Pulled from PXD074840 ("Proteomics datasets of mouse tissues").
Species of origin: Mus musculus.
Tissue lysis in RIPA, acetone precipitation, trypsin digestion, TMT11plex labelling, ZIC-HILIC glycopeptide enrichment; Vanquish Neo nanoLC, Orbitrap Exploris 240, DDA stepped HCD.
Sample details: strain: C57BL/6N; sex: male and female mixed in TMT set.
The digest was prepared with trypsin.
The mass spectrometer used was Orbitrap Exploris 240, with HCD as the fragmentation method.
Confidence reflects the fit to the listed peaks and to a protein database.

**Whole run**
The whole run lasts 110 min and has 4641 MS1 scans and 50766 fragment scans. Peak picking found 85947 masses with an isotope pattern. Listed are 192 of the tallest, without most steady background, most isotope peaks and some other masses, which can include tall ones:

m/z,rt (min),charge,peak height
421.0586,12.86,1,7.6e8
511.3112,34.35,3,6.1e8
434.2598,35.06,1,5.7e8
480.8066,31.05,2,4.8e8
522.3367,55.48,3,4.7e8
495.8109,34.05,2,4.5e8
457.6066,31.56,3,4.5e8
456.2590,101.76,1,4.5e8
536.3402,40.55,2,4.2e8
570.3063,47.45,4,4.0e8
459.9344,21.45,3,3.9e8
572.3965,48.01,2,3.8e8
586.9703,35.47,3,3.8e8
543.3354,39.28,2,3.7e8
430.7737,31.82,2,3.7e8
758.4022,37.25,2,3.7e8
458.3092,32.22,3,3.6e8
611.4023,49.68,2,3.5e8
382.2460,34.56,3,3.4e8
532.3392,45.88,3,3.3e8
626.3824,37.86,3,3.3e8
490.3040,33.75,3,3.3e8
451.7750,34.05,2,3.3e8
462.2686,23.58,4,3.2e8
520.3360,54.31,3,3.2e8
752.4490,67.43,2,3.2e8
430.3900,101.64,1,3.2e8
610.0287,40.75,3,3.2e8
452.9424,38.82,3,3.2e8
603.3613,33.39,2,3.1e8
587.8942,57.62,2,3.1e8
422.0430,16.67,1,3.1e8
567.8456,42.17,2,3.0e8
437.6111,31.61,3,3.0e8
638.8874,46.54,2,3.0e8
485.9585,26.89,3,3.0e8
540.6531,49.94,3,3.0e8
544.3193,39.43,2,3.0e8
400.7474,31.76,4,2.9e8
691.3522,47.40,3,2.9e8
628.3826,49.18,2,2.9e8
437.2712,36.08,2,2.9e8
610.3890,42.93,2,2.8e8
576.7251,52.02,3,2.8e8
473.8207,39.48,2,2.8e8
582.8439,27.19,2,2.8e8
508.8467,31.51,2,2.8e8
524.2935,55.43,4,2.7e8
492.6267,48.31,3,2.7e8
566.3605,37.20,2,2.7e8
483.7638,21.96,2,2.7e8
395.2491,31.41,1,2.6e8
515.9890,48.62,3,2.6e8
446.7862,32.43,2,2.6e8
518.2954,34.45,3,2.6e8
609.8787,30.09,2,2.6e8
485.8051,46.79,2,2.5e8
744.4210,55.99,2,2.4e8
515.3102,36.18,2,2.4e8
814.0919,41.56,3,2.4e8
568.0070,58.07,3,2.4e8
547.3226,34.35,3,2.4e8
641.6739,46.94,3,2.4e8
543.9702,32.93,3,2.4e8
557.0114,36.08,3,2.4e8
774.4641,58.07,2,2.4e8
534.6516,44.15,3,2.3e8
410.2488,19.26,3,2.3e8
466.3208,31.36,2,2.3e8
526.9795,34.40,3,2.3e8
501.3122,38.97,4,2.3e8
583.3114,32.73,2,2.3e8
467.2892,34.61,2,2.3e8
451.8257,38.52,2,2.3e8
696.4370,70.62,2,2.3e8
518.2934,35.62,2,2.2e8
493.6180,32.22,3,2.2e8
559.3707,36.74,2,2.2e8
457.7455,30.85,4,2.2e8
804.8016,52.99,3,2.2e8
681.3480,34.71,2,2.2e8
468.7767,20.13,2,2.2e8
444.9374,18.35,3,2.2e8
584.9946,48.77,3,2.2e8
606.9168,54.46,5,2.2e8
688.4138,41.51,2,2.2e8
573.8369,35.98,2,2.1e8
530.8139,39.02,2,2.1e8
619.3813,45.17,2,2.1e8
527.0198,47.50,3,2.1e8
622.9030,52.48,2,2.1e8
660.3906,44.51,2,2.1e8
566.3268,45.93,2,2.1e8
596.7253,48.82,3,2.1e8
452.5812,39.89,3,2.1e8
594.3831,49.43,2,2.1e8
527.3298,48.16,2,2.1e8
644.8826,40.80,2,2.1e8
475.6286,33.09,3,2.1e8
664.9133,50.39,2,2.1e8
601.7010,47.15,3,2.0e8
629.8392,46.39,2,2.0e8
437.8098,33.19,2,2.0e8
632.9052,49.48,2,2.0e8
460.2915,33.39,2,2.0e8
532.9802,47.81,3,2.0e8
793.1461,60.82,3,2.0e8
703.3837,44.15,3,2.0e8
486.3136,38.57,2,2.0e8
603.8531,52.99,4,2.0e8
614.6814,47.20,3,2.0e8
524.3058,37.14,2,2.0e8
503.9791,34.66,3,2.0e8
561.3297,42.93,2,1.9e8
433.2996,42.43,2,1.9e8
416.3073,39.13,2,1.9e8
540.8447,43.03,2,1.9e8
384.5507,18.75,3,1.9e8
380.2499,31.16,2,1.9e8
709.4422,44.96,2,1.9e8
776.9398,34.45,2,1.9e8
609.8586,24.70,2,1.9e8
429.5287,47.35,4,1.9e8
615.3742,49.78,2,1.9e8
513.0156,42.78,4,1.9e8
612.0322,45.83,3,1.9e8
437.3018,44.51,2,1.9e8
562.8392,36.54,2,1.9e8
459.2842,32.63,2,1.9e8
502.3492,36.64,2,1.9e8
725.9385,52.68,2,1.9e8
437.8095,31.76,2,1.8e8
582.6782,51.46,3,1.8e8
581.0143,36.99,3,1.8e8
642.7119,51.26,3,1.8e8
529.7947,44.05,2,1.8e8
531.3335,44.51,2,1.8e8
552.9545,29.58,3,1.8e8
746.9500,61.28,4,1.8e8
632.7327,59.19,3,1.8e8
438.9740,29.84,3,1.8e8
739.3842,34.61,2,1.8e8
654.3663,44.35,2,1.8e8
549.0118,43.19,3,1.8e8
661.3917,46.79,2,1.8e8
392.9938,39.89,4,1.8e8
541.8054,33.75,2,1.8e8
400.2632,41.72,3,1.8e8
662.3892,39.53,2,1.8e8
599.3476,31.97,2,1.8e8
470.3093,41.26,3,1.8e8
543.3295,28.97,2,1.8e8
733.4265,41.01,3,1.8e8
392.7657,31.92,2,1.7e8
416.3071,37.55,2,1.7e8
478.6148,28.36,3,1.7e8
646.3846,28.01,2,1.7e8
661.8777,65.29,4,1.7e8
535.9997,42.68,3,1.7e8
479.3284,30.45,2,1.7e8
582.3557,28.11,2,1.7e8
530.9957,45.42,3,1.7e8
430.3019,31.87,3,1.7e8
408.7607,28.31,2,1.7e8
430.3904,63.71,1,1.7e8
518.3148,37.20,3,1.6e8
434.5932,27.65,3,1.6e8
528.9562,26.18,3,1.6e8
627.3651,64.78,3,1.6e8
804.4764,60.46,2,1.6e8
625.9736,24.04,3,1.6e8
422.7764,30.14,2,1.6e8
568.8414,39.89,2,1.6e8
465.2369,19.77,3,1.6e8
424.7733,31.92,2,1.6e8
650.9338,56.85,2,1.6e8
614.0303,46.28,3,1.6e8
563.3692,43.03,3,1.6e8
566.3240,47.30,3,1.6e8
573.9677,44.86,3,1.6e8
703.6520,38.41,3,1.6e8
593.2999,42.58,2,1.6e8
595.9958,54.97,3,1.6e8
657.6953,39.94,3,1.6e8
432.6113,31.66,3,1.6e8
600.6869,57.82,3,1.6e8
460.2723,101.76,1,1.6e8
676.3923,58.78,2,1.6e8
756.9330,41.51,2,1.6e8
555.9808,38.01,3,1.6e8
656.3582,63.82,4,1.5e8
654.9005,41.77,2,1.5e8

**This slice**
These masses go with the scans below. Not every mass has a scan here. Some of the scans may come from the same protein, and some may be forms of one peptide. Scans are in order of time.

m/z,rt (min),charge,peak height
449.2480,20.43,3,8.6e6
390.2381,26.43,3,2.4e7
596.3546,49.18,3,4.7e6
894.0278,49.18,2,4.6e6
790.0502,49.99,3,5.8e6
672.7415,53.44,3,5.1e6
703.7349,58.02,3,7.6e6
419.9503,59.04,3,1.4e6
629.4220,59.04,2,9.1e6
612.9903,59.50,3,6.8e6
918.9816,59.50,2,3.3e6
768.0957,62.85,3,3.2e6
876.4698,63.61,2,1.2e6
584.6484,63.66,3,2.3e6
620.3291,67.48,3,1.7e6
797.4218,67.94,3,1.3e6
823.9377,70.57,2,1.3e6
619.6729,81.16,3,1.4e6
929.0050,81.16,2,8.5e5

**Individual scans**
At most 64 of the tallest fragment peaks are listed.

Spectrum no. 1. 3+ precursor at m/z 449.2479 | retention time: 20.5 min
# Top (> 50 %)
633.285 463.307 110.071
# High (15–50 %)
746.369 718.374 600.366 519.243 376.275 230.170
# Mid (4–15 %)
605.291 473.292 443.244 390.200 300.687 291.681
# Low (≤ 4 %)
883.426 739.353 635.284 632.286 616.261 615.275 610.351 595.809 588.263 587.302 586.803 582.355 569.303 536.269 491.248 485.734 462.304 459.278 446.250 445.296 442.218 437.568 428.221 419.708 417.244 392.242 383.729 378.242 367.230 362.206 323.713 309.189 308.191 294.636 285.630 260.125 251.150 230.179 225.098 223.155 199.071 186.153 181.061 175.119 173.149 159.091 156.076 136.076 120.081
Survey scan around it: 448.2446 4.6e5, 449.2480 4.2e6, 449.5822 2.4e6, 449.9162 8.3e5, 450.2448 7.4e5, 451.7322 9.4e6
Annotation: imm. H = 110.071; y2-H2O²⁺ = 223.155; internal HS = 225.098; intact tag = 230.170; internal LH = 251.150; y3-H2O²⁺ = 291.681; y3²⁺ = 300.687; a1 = 362.206; y1 = 376.275; b1 = 390.200; b5²⁺ = 442.218; p-H2O³⁺ = 443.244; y2-H2O = 445.296; y2 = 463.307; b6²⁺ = 485.734; a2 = 491.248; b2 = 519.243; y3-H2O = 582.355; y3 = 600.366; a3 = 605.291; b3-H2O = 615.275; b3-NH3 = 616.261; b3 = 633.285; a4 = 718.374; b4 = 746.369; b5 = 883.426
Proposed peptide: [TMT6plex]-C[Carbamidomethyl]ENLHSK[TMT6plex]
Conf.: secure
Also possible: none found

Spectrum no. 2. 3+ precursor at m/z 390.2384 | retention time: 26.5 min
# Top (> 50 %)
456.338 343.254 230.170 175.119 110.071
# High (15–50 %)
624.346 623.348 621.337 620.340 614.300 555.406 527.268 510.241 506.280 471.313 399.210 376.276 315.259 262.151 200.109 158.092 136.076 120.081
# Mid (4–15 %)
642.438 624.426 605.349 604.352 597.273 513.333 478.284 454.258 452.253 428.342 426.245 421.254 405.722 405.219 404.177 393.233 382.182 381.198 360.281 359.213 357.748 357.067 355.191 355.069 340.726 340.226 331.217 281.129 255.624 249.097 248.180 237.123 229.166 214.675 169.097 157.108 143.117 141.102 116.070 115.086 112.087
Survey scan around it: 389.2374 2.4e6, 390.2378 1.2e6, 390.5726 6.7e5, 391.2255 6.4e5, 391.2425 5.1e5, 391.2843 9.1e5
Annotation: imm. H = 110.071; imm. R-NH3 = 112.087; y1-H2O = 157.108; y1-NH3 = 158.092; y1 = 175.119; y3²⁺ = 200.109; intact tag = 230.170; y4-NH3²⁺ = 255.624; y2 = 262.151; a1 = 315.259; b1 = 343.254; y3-H2O = 381.198; y3-NH3 = 382.182; y3 = 399.210; y7-NH3²⁺ = 405.219; a2 = 428.342; b2 = 456.338; y4-NH3 = 510.241; y4 = 527.268; b3 = 555.406; y5-NH3 = 597.273; y5 = 614.300; b4-H2O = 624.426; b4 = 642.438
Proposed peptide: [TMT6plex]-LIVSQHSR
Conf.: secure
Also possible: none found

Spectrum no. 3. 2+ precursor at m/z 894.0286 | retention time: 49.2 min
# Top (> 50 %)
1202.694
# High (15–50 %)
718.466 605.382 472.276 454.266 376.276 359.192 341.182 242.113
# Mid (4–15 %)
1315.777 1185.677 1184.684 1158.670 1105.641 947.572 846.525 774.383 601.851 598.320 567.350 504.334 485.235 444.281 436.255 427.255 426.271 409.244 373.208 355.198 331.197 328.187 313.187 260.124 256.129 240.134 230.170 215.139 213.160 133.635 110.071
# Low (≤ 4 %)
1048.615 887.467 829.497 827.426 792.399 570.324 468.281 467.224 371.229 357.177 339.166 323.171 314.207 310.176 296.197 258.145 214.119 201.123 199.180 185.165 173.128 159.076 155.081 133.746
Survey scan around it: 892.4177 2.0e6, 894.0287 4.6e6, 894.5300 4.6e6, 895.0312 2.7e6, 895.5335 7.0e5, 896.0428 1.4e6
Annotation: internal PG = 155.081; b2 = 159.076; internal TV-CO = 173.128; internal VL-CO = 185.165; internal TV = 201.123; internal VL = 213.160; internal LT = 215.139; intact tag = 230.170; internal GTV-H2O = 240.134; b3-H2O = 242.113; internal PGT = 256.129; internal GTV = 258.145; b3 = 260.124; internal TVL-H2O = 296.197; internal TVL = 314.207; a4 = 331.197; b4-H2O = 341.182; internal PGTT = 357.177; b4 = 359.192; internal GTVL = 371.229; y1 = 376.276; a5 = 444.281; b5-H2O = 454.266; b5 = 472.276; internal PGTTQ = 485.235; y2 = 504.334; b6-H2O = 567.350; internal PGTTQL = 598.320; y9²⁺ = 601.851; y3 = 605.382; y4 = 718.466; y5-NH3 = 829.497; y5 = 846.525; y6 = 947.572; y7 = 1048.615; y8 = 1105.641; y9-H2O = 1184.684; y9-NH3 = 1185.677; y9 = 1202.694; y10 = 1315.777
Proposed peptide: TGTVLIPGTTQLTQK[TMT6plex]
Conf.: secure
Also possible: none found

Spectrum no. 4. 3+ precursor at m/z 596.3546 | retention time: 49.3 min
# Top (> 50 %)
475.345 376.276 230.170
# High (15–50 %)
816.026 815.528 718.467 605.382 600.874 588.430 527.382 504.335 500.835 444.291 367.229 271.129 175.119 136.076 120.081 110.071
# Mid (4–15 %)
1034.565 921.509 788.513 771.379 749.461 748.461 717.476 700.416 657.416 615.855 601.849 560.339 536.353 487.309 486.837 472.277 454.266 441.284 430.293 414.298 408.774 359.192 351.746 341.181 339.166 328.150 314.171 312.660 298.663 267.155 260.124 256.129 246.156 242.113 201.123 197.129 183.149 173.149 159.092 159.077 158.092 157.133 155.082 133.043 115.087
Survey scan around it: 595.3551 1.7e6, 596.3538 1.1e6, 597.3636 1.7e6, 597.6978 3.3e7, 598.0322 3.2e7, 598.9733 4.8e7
Same neutral mass as scan 3, at another charge and at about the same time. Shared peaks include that scan's b3, b4, b5, y1, y2, y3, y4 and y9²⁺.
Annotation: b2 = 159.077; intact tag = 230.170; b3-H2O = 242.113; internal PGT = 256.129; b3 = 260.124; b4-H2O = 341.181; b4 = 359.192; y1 = 376.276; b5-H2O = 454.266; b5 = 472.277; y2-NH3 = 487.309; y2 = 504.335; y9²⁺ = 601.849; y3 = 605.382; y4 = 718.467
Proposed peptide: TGTVLIPGTTQLTQK[TMT6plex]
Conf.: secure
Also possible: none found

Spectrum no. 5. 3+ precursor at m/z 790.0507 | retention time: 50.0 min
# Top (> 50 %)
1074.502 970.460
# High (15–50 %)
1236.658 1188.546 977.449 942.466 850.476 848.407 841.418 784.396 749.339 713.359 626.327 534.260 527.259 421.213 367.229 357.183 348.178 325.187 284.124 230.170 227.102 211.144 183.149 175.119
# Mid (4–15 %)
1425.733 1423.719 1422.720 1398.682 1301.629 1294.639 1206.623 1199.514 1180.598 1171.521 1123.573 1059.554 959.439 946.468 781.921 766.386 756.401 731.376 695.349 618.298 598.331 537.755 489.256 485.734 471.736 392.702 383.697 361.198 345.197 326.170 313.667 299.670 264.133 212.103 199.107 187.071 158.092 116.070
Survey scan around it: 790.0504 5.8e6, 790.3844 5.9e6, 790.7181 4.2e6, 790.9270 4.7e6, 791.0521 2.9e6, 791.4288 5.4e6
Annotation: y1-NH3 = 158.092; y1 = 175.119; internal PI-CO = 183.149; internal GE = 187.071; internal EP-CO = 199.107; internal PI = 211.144; internal NP = 212.103; internal EP = 227.102; intact tag = 230.170; b2²⁺ = 264.133; internal GEP = 284.124; b3²⁺ = 313.667; internal PIN = 325.187; internal PEV = 326.170; b4-H2O²⁺ = 348.178; b4²⁺ = 357.183; y2 = 361.198; b1 = 367.229; b5-H2O²⁺ = 383.697; b5²⁺ = 392.702; b6²⁺ = 421.213; b7²⁺ = 485.734; y3 = 489.256; b2 = 527.259; b8²⁺ = 534.260; y8²⁺ = 537.755; a3 = 598.331; y4 = 618.298; b3 = 626.327; b4-H2O = 695.349; b4 = 713.359; y5 = 749.339; a5 = 756.401; b5-H2O = 766.386; b5 = 784.396; b6 = 841.418; y6 = 848.407; a7 = 942.466; y7-H2O = 959.439; b7 = 970.460; y7 = 977.449; y8 = 1074.502; y9-NH3 = 1171.521; b9 = 1180.598; y9 = 1188.546; b10 = 1294.639; y10 = 1301.629; y11 = 1398.682
Proposed peptide: [TMT6plex]-HC[Carbamidomethyl]VSAGEPINPEVMEQWR
Conf.: secure
Also possible: none found
Likely co-fragmented peptide: [TMT6plex]-DLGTDSQIFISR (2+), giving b5 = 731.376; y7 = 850.476; b7 = 946.468; b8 = 1059.554; y10 = 1123.573; b9 = 1206.623; y11 = 1236.658

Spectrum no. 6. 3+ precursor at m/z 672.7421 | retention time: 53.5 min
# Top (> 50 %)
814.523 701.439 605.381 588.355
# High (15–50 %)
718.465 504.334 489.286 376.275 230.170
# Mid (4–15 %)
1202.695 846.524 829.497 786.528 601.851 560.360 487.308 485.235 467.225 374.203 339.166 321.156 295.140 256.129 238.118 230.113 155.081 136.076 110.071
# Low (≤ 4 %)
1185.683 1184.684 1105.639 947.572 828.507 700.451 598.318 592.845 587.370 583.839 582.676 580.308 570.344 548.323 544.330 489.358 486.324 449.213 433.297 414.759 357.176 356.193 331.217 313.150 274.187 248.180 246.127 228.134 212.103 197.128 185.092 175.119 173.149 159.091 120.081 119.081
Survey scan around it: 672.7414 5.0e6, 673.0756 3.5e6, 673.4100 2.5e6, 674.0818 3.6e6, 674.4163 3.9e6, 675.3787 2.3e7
Relative to scan 3, this peptide measures about 229.16 Da heavier. Recurring here: scan 3's y2, y3, y4, y5, y6, y8, y9 and y9²⁺. Shifted by that mass: that scan's b3 to 489.286, b4 to 588.355, b5 to 701.439.
Annotation: internal PG = 155.081; internal TQ-H2O = 212.103; internal TQ = 230.113; intact tag = 230.170; internal PGT-H2O = 238.118; internal PGT = 256.129; b1 = 331.217; internal PGTT = 357.176; y1 = 376.275; y5-H2O²⁺ = 414.759; internal PGTTQ = 485.235; y2-H2O = 486.324; y2-NH3 = 487.308; b3 = 489.286; y2 = 504.334; a4 = 560.360; b4-H2O = 570.344; y3-H2O = 587.370; b4 = 588.355; y9-H2O²⁺ = 592.845; internal PGTTQL = 598.318; y9²⁺ = 601.851; y3 = 605.381; y4-H2O = 700.451; b5 = 701.439; y4 = 718.465; a6 = 786.528; b6 = 814.523; y5-H2O = 828.507; y5-NH3 = 829.497; y5 = 846.524; y6 = 947.572; y8 = 1105.639; y9-H2O = 1184.684; y9-H2O isotope = 1185.683; y9 = 1202.695
Proposed peptide: [TMT6plex]-TGTVLIPGTTQLTQK[TMT6plex]
Conf.: secure
Also possible: none found

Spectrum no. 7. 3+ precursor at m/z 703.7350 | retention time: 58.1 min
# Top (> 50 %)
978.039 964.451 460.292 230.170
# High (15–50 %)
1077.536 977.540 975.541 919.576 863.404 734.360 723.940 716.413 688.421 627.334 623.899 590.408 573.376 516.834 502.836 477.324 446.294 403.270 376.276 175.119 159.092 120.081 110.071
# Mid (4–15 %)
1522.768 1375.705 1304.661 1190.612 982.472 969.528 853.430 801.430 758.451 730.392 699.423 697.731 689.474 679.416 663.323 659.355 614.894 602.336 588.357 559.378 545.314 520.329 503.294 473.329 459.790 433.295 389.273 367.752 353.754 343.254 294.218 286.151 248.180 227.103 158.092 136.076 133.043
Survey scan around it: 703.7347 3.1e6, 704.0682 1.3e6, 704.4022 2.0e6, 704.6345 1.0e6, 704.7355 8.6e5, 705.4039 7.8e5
Annotation: imm. F = 120.081; imm. C(cam) = 133.043; y1-NH3 = 158.092; y1 = 175.119; intact tag = 230.170; y2-NH3 = 286.151; b1²⁺ = 294.218; b2²⁺ = 367.752; b3²⁺ = 403.270; b4²⁺ = 460.292; y4 = 503.294; b5²⁺ = 516.834; b6²⁺ = 573.376; b7-H2O²⁺ = 614.894; b7²⁺ = 623.899; y5 = 663.323; b8-H2O²⁺ = 679.416; b8²⁺ = 688.421; p-H2O³⁺ = 697.731; b9²⁺ = 723.940; y6 = 734.360; y7 = 863.404; b4 = 919.576; y8 = 964.451; y9 = 1077.536; y10 = 1190.612; y11 = 1304.661; y12 = 1375.705; y13 = 1522.768
Proposed peptide: [TMT6plex]-K[TMT6plex]FANILTEAC[Carbamidomethyl]SLQR
Conf.: secure
Also possible: none found

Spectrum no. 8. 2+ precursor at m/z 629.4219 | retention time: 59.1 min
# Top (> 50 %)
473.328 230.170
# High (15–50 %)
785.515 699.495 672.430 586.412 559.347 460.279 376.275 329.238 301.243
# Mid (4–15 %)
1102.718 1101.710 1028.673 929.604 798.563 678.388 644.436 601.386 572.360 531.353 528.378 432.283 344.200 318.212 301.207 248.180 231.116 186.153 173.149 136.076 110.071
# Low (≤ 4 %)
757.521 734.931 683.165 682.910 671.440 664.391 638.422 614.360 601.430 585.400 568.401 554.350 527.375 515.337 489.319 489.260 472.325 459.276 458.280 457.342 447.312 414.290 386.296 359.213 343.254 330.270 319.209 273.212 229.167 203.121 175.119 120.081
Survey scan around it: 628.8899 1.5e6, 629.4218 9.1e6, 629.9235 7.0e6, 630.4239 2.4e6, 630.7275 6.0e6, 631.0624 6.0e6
Annotation: internal MV-CO = 203.121; intact tag = 230.170; internal MV = 231.116; a1 = 301.243; b1 = 329.238; internal MVI = 344.200; y1 = 376.275; a2 = 432.283; b2 = 460.279; y2 = 473.328; a3 = 531.353; b3 = 559.347; y3-H2O = 568.401; y3 = 586.412; a4 = 644.436; b4 = 672.430; y4 = 699.495; a5 = 757.521; b5 = 785.515; y5 = 798.563; y6 = 929.604
Proposed peptide: [TMT6plex]-VMVILPK[TMT6plex]
Conf.: secure
Also possible: none found

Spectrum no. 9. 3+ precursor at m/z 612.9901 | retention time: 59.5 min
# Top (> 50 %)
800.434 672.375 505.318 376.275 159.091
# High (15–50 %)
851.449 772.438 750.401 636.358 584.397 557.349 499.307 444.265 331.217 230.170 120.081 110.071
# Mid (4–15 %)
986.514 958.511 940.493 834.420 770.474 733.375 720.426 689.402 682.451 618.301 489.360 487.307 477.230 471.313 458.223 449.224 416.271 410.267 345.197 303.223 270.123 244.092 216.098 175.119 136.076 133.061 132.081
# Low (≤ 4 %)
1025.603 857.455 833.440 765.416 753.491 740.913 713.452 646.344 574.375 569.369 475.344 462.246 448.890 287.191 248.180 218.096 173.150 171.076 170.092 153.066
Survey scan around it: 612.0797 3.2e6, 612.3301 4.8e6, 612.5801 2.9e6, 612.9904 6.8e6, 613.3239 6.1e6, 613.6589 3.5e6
Annotation: imm. W = 159.091; internal TN = 216.098; intact tag = 230.170; internal DQ = 244.092; b1 = 345.197; y1 = 376.275; a2 = 416.271; b2 = 444.265; y2-H2O = 487.307; y2 = 505.318; b3 = 557.349; y3 = 636.358; b4 = 672.375; y4-NH3 = 733.375; y4 = 750.401; a5 = 772.438; b5 = 800.434; y5-H2O = 833.440; y5-NH3 = 834.420; y5 = 851.449; b6 = 986.514
Proposed peptide: [TMT6plex]-DVLDQWTNMEK[TMT6plex]
Conf.: secure
Also possible: none found

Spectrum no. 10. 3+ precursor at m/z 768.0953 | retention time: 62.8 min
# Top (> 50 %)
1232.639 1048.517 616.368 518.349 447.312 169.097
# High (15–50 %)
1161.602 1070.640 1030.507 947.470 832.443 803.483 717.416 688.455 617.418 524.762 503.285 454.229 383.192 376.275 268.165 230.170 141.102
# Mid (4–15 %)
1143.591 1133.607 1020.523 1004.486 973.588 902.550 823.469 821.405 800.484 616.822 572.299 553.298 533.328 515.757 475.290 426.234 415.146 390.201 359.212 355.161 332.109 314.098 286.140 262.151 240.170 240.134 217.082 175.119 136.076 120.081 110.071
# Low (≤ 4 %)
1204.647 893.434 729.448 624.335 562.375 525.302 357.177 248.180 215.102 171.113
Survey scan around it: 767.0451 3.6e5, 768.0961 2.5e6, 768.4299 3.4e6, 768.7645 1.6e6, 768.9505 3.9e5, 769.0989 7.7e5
Annotation: internal AP-CO = 141.102; internal AP = 169.097; internal AV = 171.113; internal VD = 215.102; internal TD = 217.082; intact tag = 230.170; internal APA = 240.134; internal PAV = 268.165; internal AVD = 286.140; internal TDD-H2O = 314.098; internal TDD = 332.109; internal AVDA = 357.177; y1 = 376.275; internal PAVD = 383.192; b1 = 390.201; y2 = 447.312; internal PAVDA = 454.229; a2 = 475.290; b2 = 503.285; y3 = 518.349; internal PAVDAV = 553.298; b3 = 616.368; y4 = 617.418; y5 = 688.455; b4 = 717.416; y6 = 803.483; b5 = 832.443; y7 = 902.550; b6 = 947.470; y8 = 973.588; a7 = 1020.523; b7-H2O = 1030.507; b7 = 1048.517; y9 = 1070.640; a8 = 1133.607; b8-H2O = 1143.591; b8 = 1161.602; a9 = 1204.647; b9 = 1232.639
Proposed peptide: [TMT6plex]-C[Carbamidomethyl]IITDDTLAPAVDAVAAK[TMT6plex]
Conf.: secure
Also possible: none found

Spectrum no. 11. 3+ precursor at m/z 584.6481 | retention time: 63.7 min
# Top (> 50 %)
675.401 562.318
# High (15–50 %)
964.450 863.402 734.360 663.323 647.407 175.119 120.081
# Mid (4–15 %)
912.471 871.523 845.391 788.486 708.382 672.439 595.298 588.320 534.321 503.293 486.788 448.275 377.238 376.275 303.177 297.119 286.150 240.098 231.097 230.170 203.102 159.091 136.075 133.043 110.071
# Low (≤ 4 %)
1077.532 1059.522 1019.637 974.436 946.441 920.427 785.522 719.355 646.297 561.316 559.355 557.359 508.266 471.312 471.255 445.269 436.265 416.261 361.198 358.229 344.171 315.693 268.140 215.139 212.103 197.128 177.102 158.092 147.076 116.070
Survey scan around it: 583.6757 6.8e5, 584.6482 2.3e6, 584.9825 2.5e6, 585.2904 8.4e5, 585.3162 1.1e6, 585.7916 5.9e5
Relative to scan 7, the neutral mass is about 357.26 Da lighter. The peaks in common include scan 7's y1, y4, y5, y6, y7, y8 and y9. Moved by the same mass: that scan's b4 to 562.318 (b3 here).
Annotation: imm. F = 120.081; imm. C(cam) = 133.043; y1-NH3 = 158.092; y1 = 175.119; internal LT-H2O = 197.128; internal TE-CO = 203.102; internal LT = 215.139; intact tag = 230.170; internal TE = 231.097; y2-NH3 = 286.150; y2 = 303.177; b1 = 377.238; y3 = 416.261; b2 = 448.275; y4 = 503.293; a3 = 534.321; b3 = 562.318; y5-NH3 = 646.297; a4 = 647.407; y5 = 663.323; b4 = 675.401; y6 = 734.360; b5 = 788.486; y7-H2O = 845.391; y7 = 863.402; b6-H2O = 871.523; y8-H2O = 946.441; y8 = 964.450; y9-H2O = 1059.522; y9 = 1077.532
Proposed peptide: [TMT6plex]-FANILTEAC[Carbamidomethyl]SLQR
Conf.: secure
Also possible: none found

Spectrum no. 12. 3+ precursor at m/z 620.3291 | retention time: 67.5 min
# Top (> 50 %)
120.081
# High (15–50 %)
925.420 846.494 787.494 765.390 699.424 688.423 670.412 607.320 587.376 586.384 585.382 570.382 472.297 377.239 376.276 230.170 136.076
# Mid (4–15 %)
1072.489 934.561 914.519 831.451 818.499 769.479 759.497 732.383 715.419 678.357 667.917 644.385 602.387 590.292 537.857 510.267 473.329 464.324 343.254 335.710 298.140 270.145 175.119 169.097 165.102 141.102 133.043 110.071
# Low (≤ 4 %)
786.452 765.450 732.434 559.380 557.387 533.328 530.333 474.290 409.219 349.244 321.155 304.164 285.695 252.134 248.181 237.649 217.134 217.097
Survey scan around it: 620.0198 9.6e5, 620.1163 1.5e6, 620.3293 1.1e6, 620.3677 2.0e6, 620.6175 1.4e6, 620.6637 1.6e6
Annotation: imm. F = 120.081; imm. C(cam) = 133.043; imm. Y = 136.076; internal AP-CO = 141.102; internal AP = 169.097; y1 = 175.119; intact tag = 230.170; internal APT-H2O = 252.134; internal APT = 270.145; y5²⁺ = 304.164; y2-NH3 = 321.155; a1 = 349.244; b1 = 377.239; y3 = 409.219; b2 = 474.290; y4 = 510.267; a3 = 559.380; b3 = 587.376; y5-NH3 = 590.292; y5 = 607.320; b4-H2O = 670.412; y6 = 678.357; b4 = 688.423; a5 = 759.497; y7 = 765.390; b5-H2O = 769.479; b5 = 787.494; y8 = 925.420; b6 = 934.561; y9 = 1072.489
Proposed peptide: [TMT6plex]-FPITVFC[Carbamidomethyl]SAPTAYR
Conf.: secure
Also possible: none found
Likely co-fragmented peptide: [TMT6plex]-IEINFPAEYPFK[TMT6plex]PPK[TMT6plex] (4+), giving y1 = 376.276; b2 = 472.297; y2 = 473.329; y3 = 570.382; b3 = 585.382; b4 = 699.424; b5 = 846.494

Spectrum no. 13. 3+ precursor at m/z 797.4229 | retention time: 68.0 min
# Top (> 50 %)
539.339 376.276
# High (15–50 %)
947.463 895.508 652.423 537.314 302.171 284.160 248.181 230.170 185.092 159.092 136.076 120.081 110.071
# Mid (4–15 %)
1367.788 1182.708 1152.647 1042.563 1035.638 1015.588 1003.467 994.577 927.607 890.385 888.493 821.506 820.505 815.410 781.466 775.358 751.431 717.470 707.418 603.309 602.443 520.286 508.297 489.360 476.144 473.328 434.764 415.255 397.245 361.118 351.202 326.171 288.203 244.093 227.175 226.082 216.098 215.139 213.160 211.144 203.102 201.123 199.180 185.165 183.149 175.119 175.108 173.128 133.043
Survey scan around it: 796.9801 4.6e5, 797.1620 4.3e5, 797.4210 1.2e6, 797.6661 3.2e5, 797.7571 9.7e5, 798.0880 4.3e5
Annotation: -
Proposed peptide: no peptide assigned

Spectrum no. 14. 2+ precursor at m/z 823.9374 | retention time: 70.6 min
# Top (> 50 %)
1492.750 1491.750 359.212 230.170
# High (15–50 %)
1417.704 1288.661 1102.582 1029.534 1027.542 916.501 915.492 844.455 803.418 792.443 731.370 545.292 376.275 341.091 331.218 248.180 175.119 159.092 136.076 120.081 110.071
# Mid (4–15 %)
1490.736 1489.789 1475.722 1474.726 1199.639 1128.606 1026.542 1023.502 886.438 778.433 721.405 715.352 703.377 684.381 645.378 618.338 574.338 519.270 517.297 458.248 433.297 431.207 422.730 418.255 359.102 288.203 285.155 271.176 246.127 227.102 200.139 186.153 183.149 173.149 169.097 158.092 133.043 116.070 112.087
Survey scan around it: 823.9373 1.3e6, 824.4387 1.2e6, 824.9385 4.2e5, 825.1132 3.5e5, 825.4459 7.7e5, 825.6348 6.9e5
Annotation: imm. R-NH3 = 112.087; imm. C(cam) = 133.043; y1-NH3 = 158.092; imm. W = 159.092; y1 = 175.119; intact tag = 230.170; y2-NH3 = 271.176; internal ANV = 285.155; y2 = 288.203; a1 = 331.218; b1 = 359.212; y3-NH3 = 431.207; a2 = 517.297; y4 = 519.270; b2 = 545.292; y5 = 618.338; a3 = 703.377; y6-NH3 = 715.352; b3 = 731.370; y7 = 803.418; b4 = 844.455; b5 = 915.492; y8 = 916.501; b6 = 1029.534; y9 = 1102.582; b7 = 1128.606; b8 = 1199.639; y10 = 1288.661
Proposed peptide: [TMT6plex]-EWWLANVAC[Carbamidomethyl]LR
Conf.: secure
Also possible: none found

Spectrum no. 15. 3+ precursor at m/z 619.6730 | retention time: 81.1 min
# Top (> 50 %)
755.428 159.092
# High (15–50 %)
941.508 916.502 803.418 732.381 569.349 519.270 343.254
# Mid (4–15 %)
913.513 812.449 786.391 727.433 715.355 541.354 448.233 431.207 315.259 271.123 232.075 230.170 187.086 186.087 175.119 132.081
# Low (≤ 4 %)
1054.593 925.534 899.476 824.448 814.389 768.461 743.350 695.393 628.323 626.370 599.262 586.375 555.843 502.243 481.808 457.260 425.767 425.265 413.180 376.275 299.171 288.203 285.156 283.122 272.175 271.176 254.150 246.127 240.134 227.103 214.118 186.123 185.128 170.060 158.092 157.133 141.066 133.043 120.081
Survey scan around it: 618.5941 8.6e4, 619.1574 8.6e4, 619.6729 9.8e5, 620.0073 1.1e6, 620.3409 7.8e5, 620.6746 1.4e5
Relative to scan 14, this peptide measures about 210.14 Da heavier. The peaks in common include scan 14's y1, y2, y4, y7 and y8. Moved by the same mass: scan 14's b1 to 569.349 (b3 here), b2 to 755.428 (b4 here), b3 to 941.508 (b5 here), b4 to 1054.593 (b6 here).
Annotation: imm. C(cam) = 133.043; internal LA-CO = 157.133; y1-NH3 = 158.092; imm. W = 159.092; y1 = 175.119; internal LA = 185.128; internal AN = 186.087; internal NV-CO = 186.123; internal NV = 214.118; internal PE = 227.103; intact tag = 230.170; internal AC[Carbamidomethyl] = 232.075; y2-NH3 = 271.176; internal ANV = 285.156; y2 = 288.203; internal LAN = 299.171; a1 = 315.259; b1 = 343.254; internal PEW = 413.180; y3-NH3 = 431.207; y3 = 448.233; y4-NH3 = 502.243; y4 = 519.270; a3 = 541.354; b3 = 569.349; internal PEWW = 599.262; y6-NH3 = 715.355; a4 = 727.433; y6 = 732.381; b4 = 755.428; y7-NH3 = 786.391; y7 = 803.418; y8-NH3 = 899.476; a5 = 913.513; y8 = 916.502; b5 = 941.508; b6 = 1054.593
Proposed peptide: [TMT6plex]-IPEWWLANVAC[Carbamidomethyl]LR
Conf.: secure
Also possible: none found

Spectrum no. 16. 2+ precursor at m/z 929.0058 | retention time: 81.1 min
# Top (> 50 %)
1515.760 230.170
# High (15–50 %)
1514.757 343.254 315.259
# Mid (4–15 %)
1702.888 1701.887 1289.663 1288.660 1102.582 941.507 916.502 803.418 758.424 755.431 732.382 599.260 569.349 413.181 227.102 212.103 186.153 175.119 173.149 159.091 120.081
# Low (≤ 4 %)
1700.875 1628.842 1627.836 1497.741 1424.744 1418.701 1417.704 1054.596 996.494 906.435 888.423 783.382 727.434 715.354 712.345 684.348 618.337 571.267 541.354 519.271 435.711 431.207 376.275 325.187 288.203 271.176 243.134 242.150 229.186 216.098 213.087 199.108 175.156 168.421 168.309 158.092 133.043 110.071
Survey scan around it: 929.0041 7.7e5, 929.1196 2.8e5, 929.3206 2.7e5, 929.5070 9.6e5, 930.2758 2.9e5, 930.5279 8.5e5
The same neutral mass as scan 15, at another charge and at about the same time. The peaks in common include scan 15's b5, b6, y1, y2, y4, y6, y7 and y8.
Annotation: imm. C(cam) = 133.043; y1-NH3 = 158.092; imm. W = 159.091; y1 = 175.119; internal PE-CO = 199.108; internal PE = 227.102; intact tag = 230.170; y2-NH3 = 271.176; y2 = 288.203; a1 = 315.259; b1 = 343.254; internal PEW = 413.181; y3-NH3 = 431.207; y4 = 519.271; a3 = 541.354; b3 = 569.349; internal PEWW = 599.260; y5 = 618.337; internal PEWWL = 712.345; y6-NH3 = 715.354; a4 = 727.434; y6 = 732.382; b4 = 755.431; internal PEWWLA = 783.382; y7 = 803.418; y8 = 916.502; b5 = 941.507; b6 = 1054.596; y9 = 1102.582; y10 = 1288.660; y10 isotope = 1289.663; y11 = 1417.704; y11 isotope = 1418.701; y12-NH3 = 1497.741; y12 = 1514.757; y12 isotope = 1515.760
Proposed peptide: [TMT6plex]-IPEWWLANVAC[Carbamidomethyl]LR
Conf.: secure
Also possible: none found

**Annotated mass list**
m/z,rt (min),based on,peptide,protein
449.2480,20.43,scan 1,[TMT6plex]-C[Carbamidomethyl]ENLHSK[TMT6plex],Acsm3
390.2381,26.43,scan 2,[TMT6plex]-LIVSQHSR,Acsm3
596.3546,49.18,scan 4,TGTVLIPGTTQLTQK[TMT6plex],Acsm3
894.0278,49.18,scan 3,TGTVLIPGTTQLTQK[TMT6plex],Acsm3
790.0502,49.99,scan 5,[TMT6plex]-HC[Carbamidomethyl]VSAGEPINPEVMEQWR,Acsm3
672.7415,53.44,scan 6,[TMT6plex]-TGTVLIPGTTQLTQK[TMT6plex],Acsm3
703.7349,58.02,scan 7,[TMT6plex]-K[TMT6plex]FANILTEAC[Carbamidomethyl]SLQR,Acsm3
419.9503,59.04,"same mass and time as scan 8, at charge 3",[TMT6plex]-VMVILPK[TMT6plex],Acsm3
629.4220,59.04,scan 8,[TMT6plex]-VMVILPK[TMT6plex],Acsm3
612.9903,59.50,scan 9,[TMT6plex]-DVLDQWTNMEK[TMT6plex],Acsm3
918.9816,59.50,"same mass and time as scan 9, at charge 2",[TMT6plex]-DVLDQWTNMEK[TMT6plex],Acsm3
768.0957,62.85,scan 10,[TMT6plex]-C[Carbamidomethyl]IITDDTLAPAVDAVAAK[TMT6plex],Acsm3
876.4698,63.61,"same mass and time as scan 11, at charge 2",[TMT6plex]-FANILTEAC[Carbamidomethyl]SLQR,Acsm3
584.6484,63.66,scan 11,[TMT6plex]-FANILTEAC[Carbamidomethyl]SLQR,Acsm3
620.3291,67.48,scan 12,[TMT6plex]-FPITVFC[Carbamidomethyl]SAPTAYR,Acsm3
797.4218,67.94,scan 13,unlabelled,-
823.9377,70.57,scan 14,[TMT6plex]-EWWLANVAC[Carbamidomethyl]LR,Acsm3
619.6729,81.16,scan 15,[TMT6plex]-IPEWWLANVAC[Carbamidomethyl]LR,Acsm3
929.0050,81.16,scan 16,[TMT6plex]-IPEWWLANVAC[Carbamidomethyl]LR,Acsm3

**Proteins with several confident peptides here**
- Scans 1, 2, 3, 4, 5, 6, 7, 8, 9, 10, 11, 12, 14, 15 and 16: 12 peptides of Acyl-coenzyme A synthetase ACSM3, mitochondrial (Acsm3, Q3UNX5). These scans cover residues 57-67, 100-113, 117-151, 164-196, 312-325 and 342-359 of its 580 residues.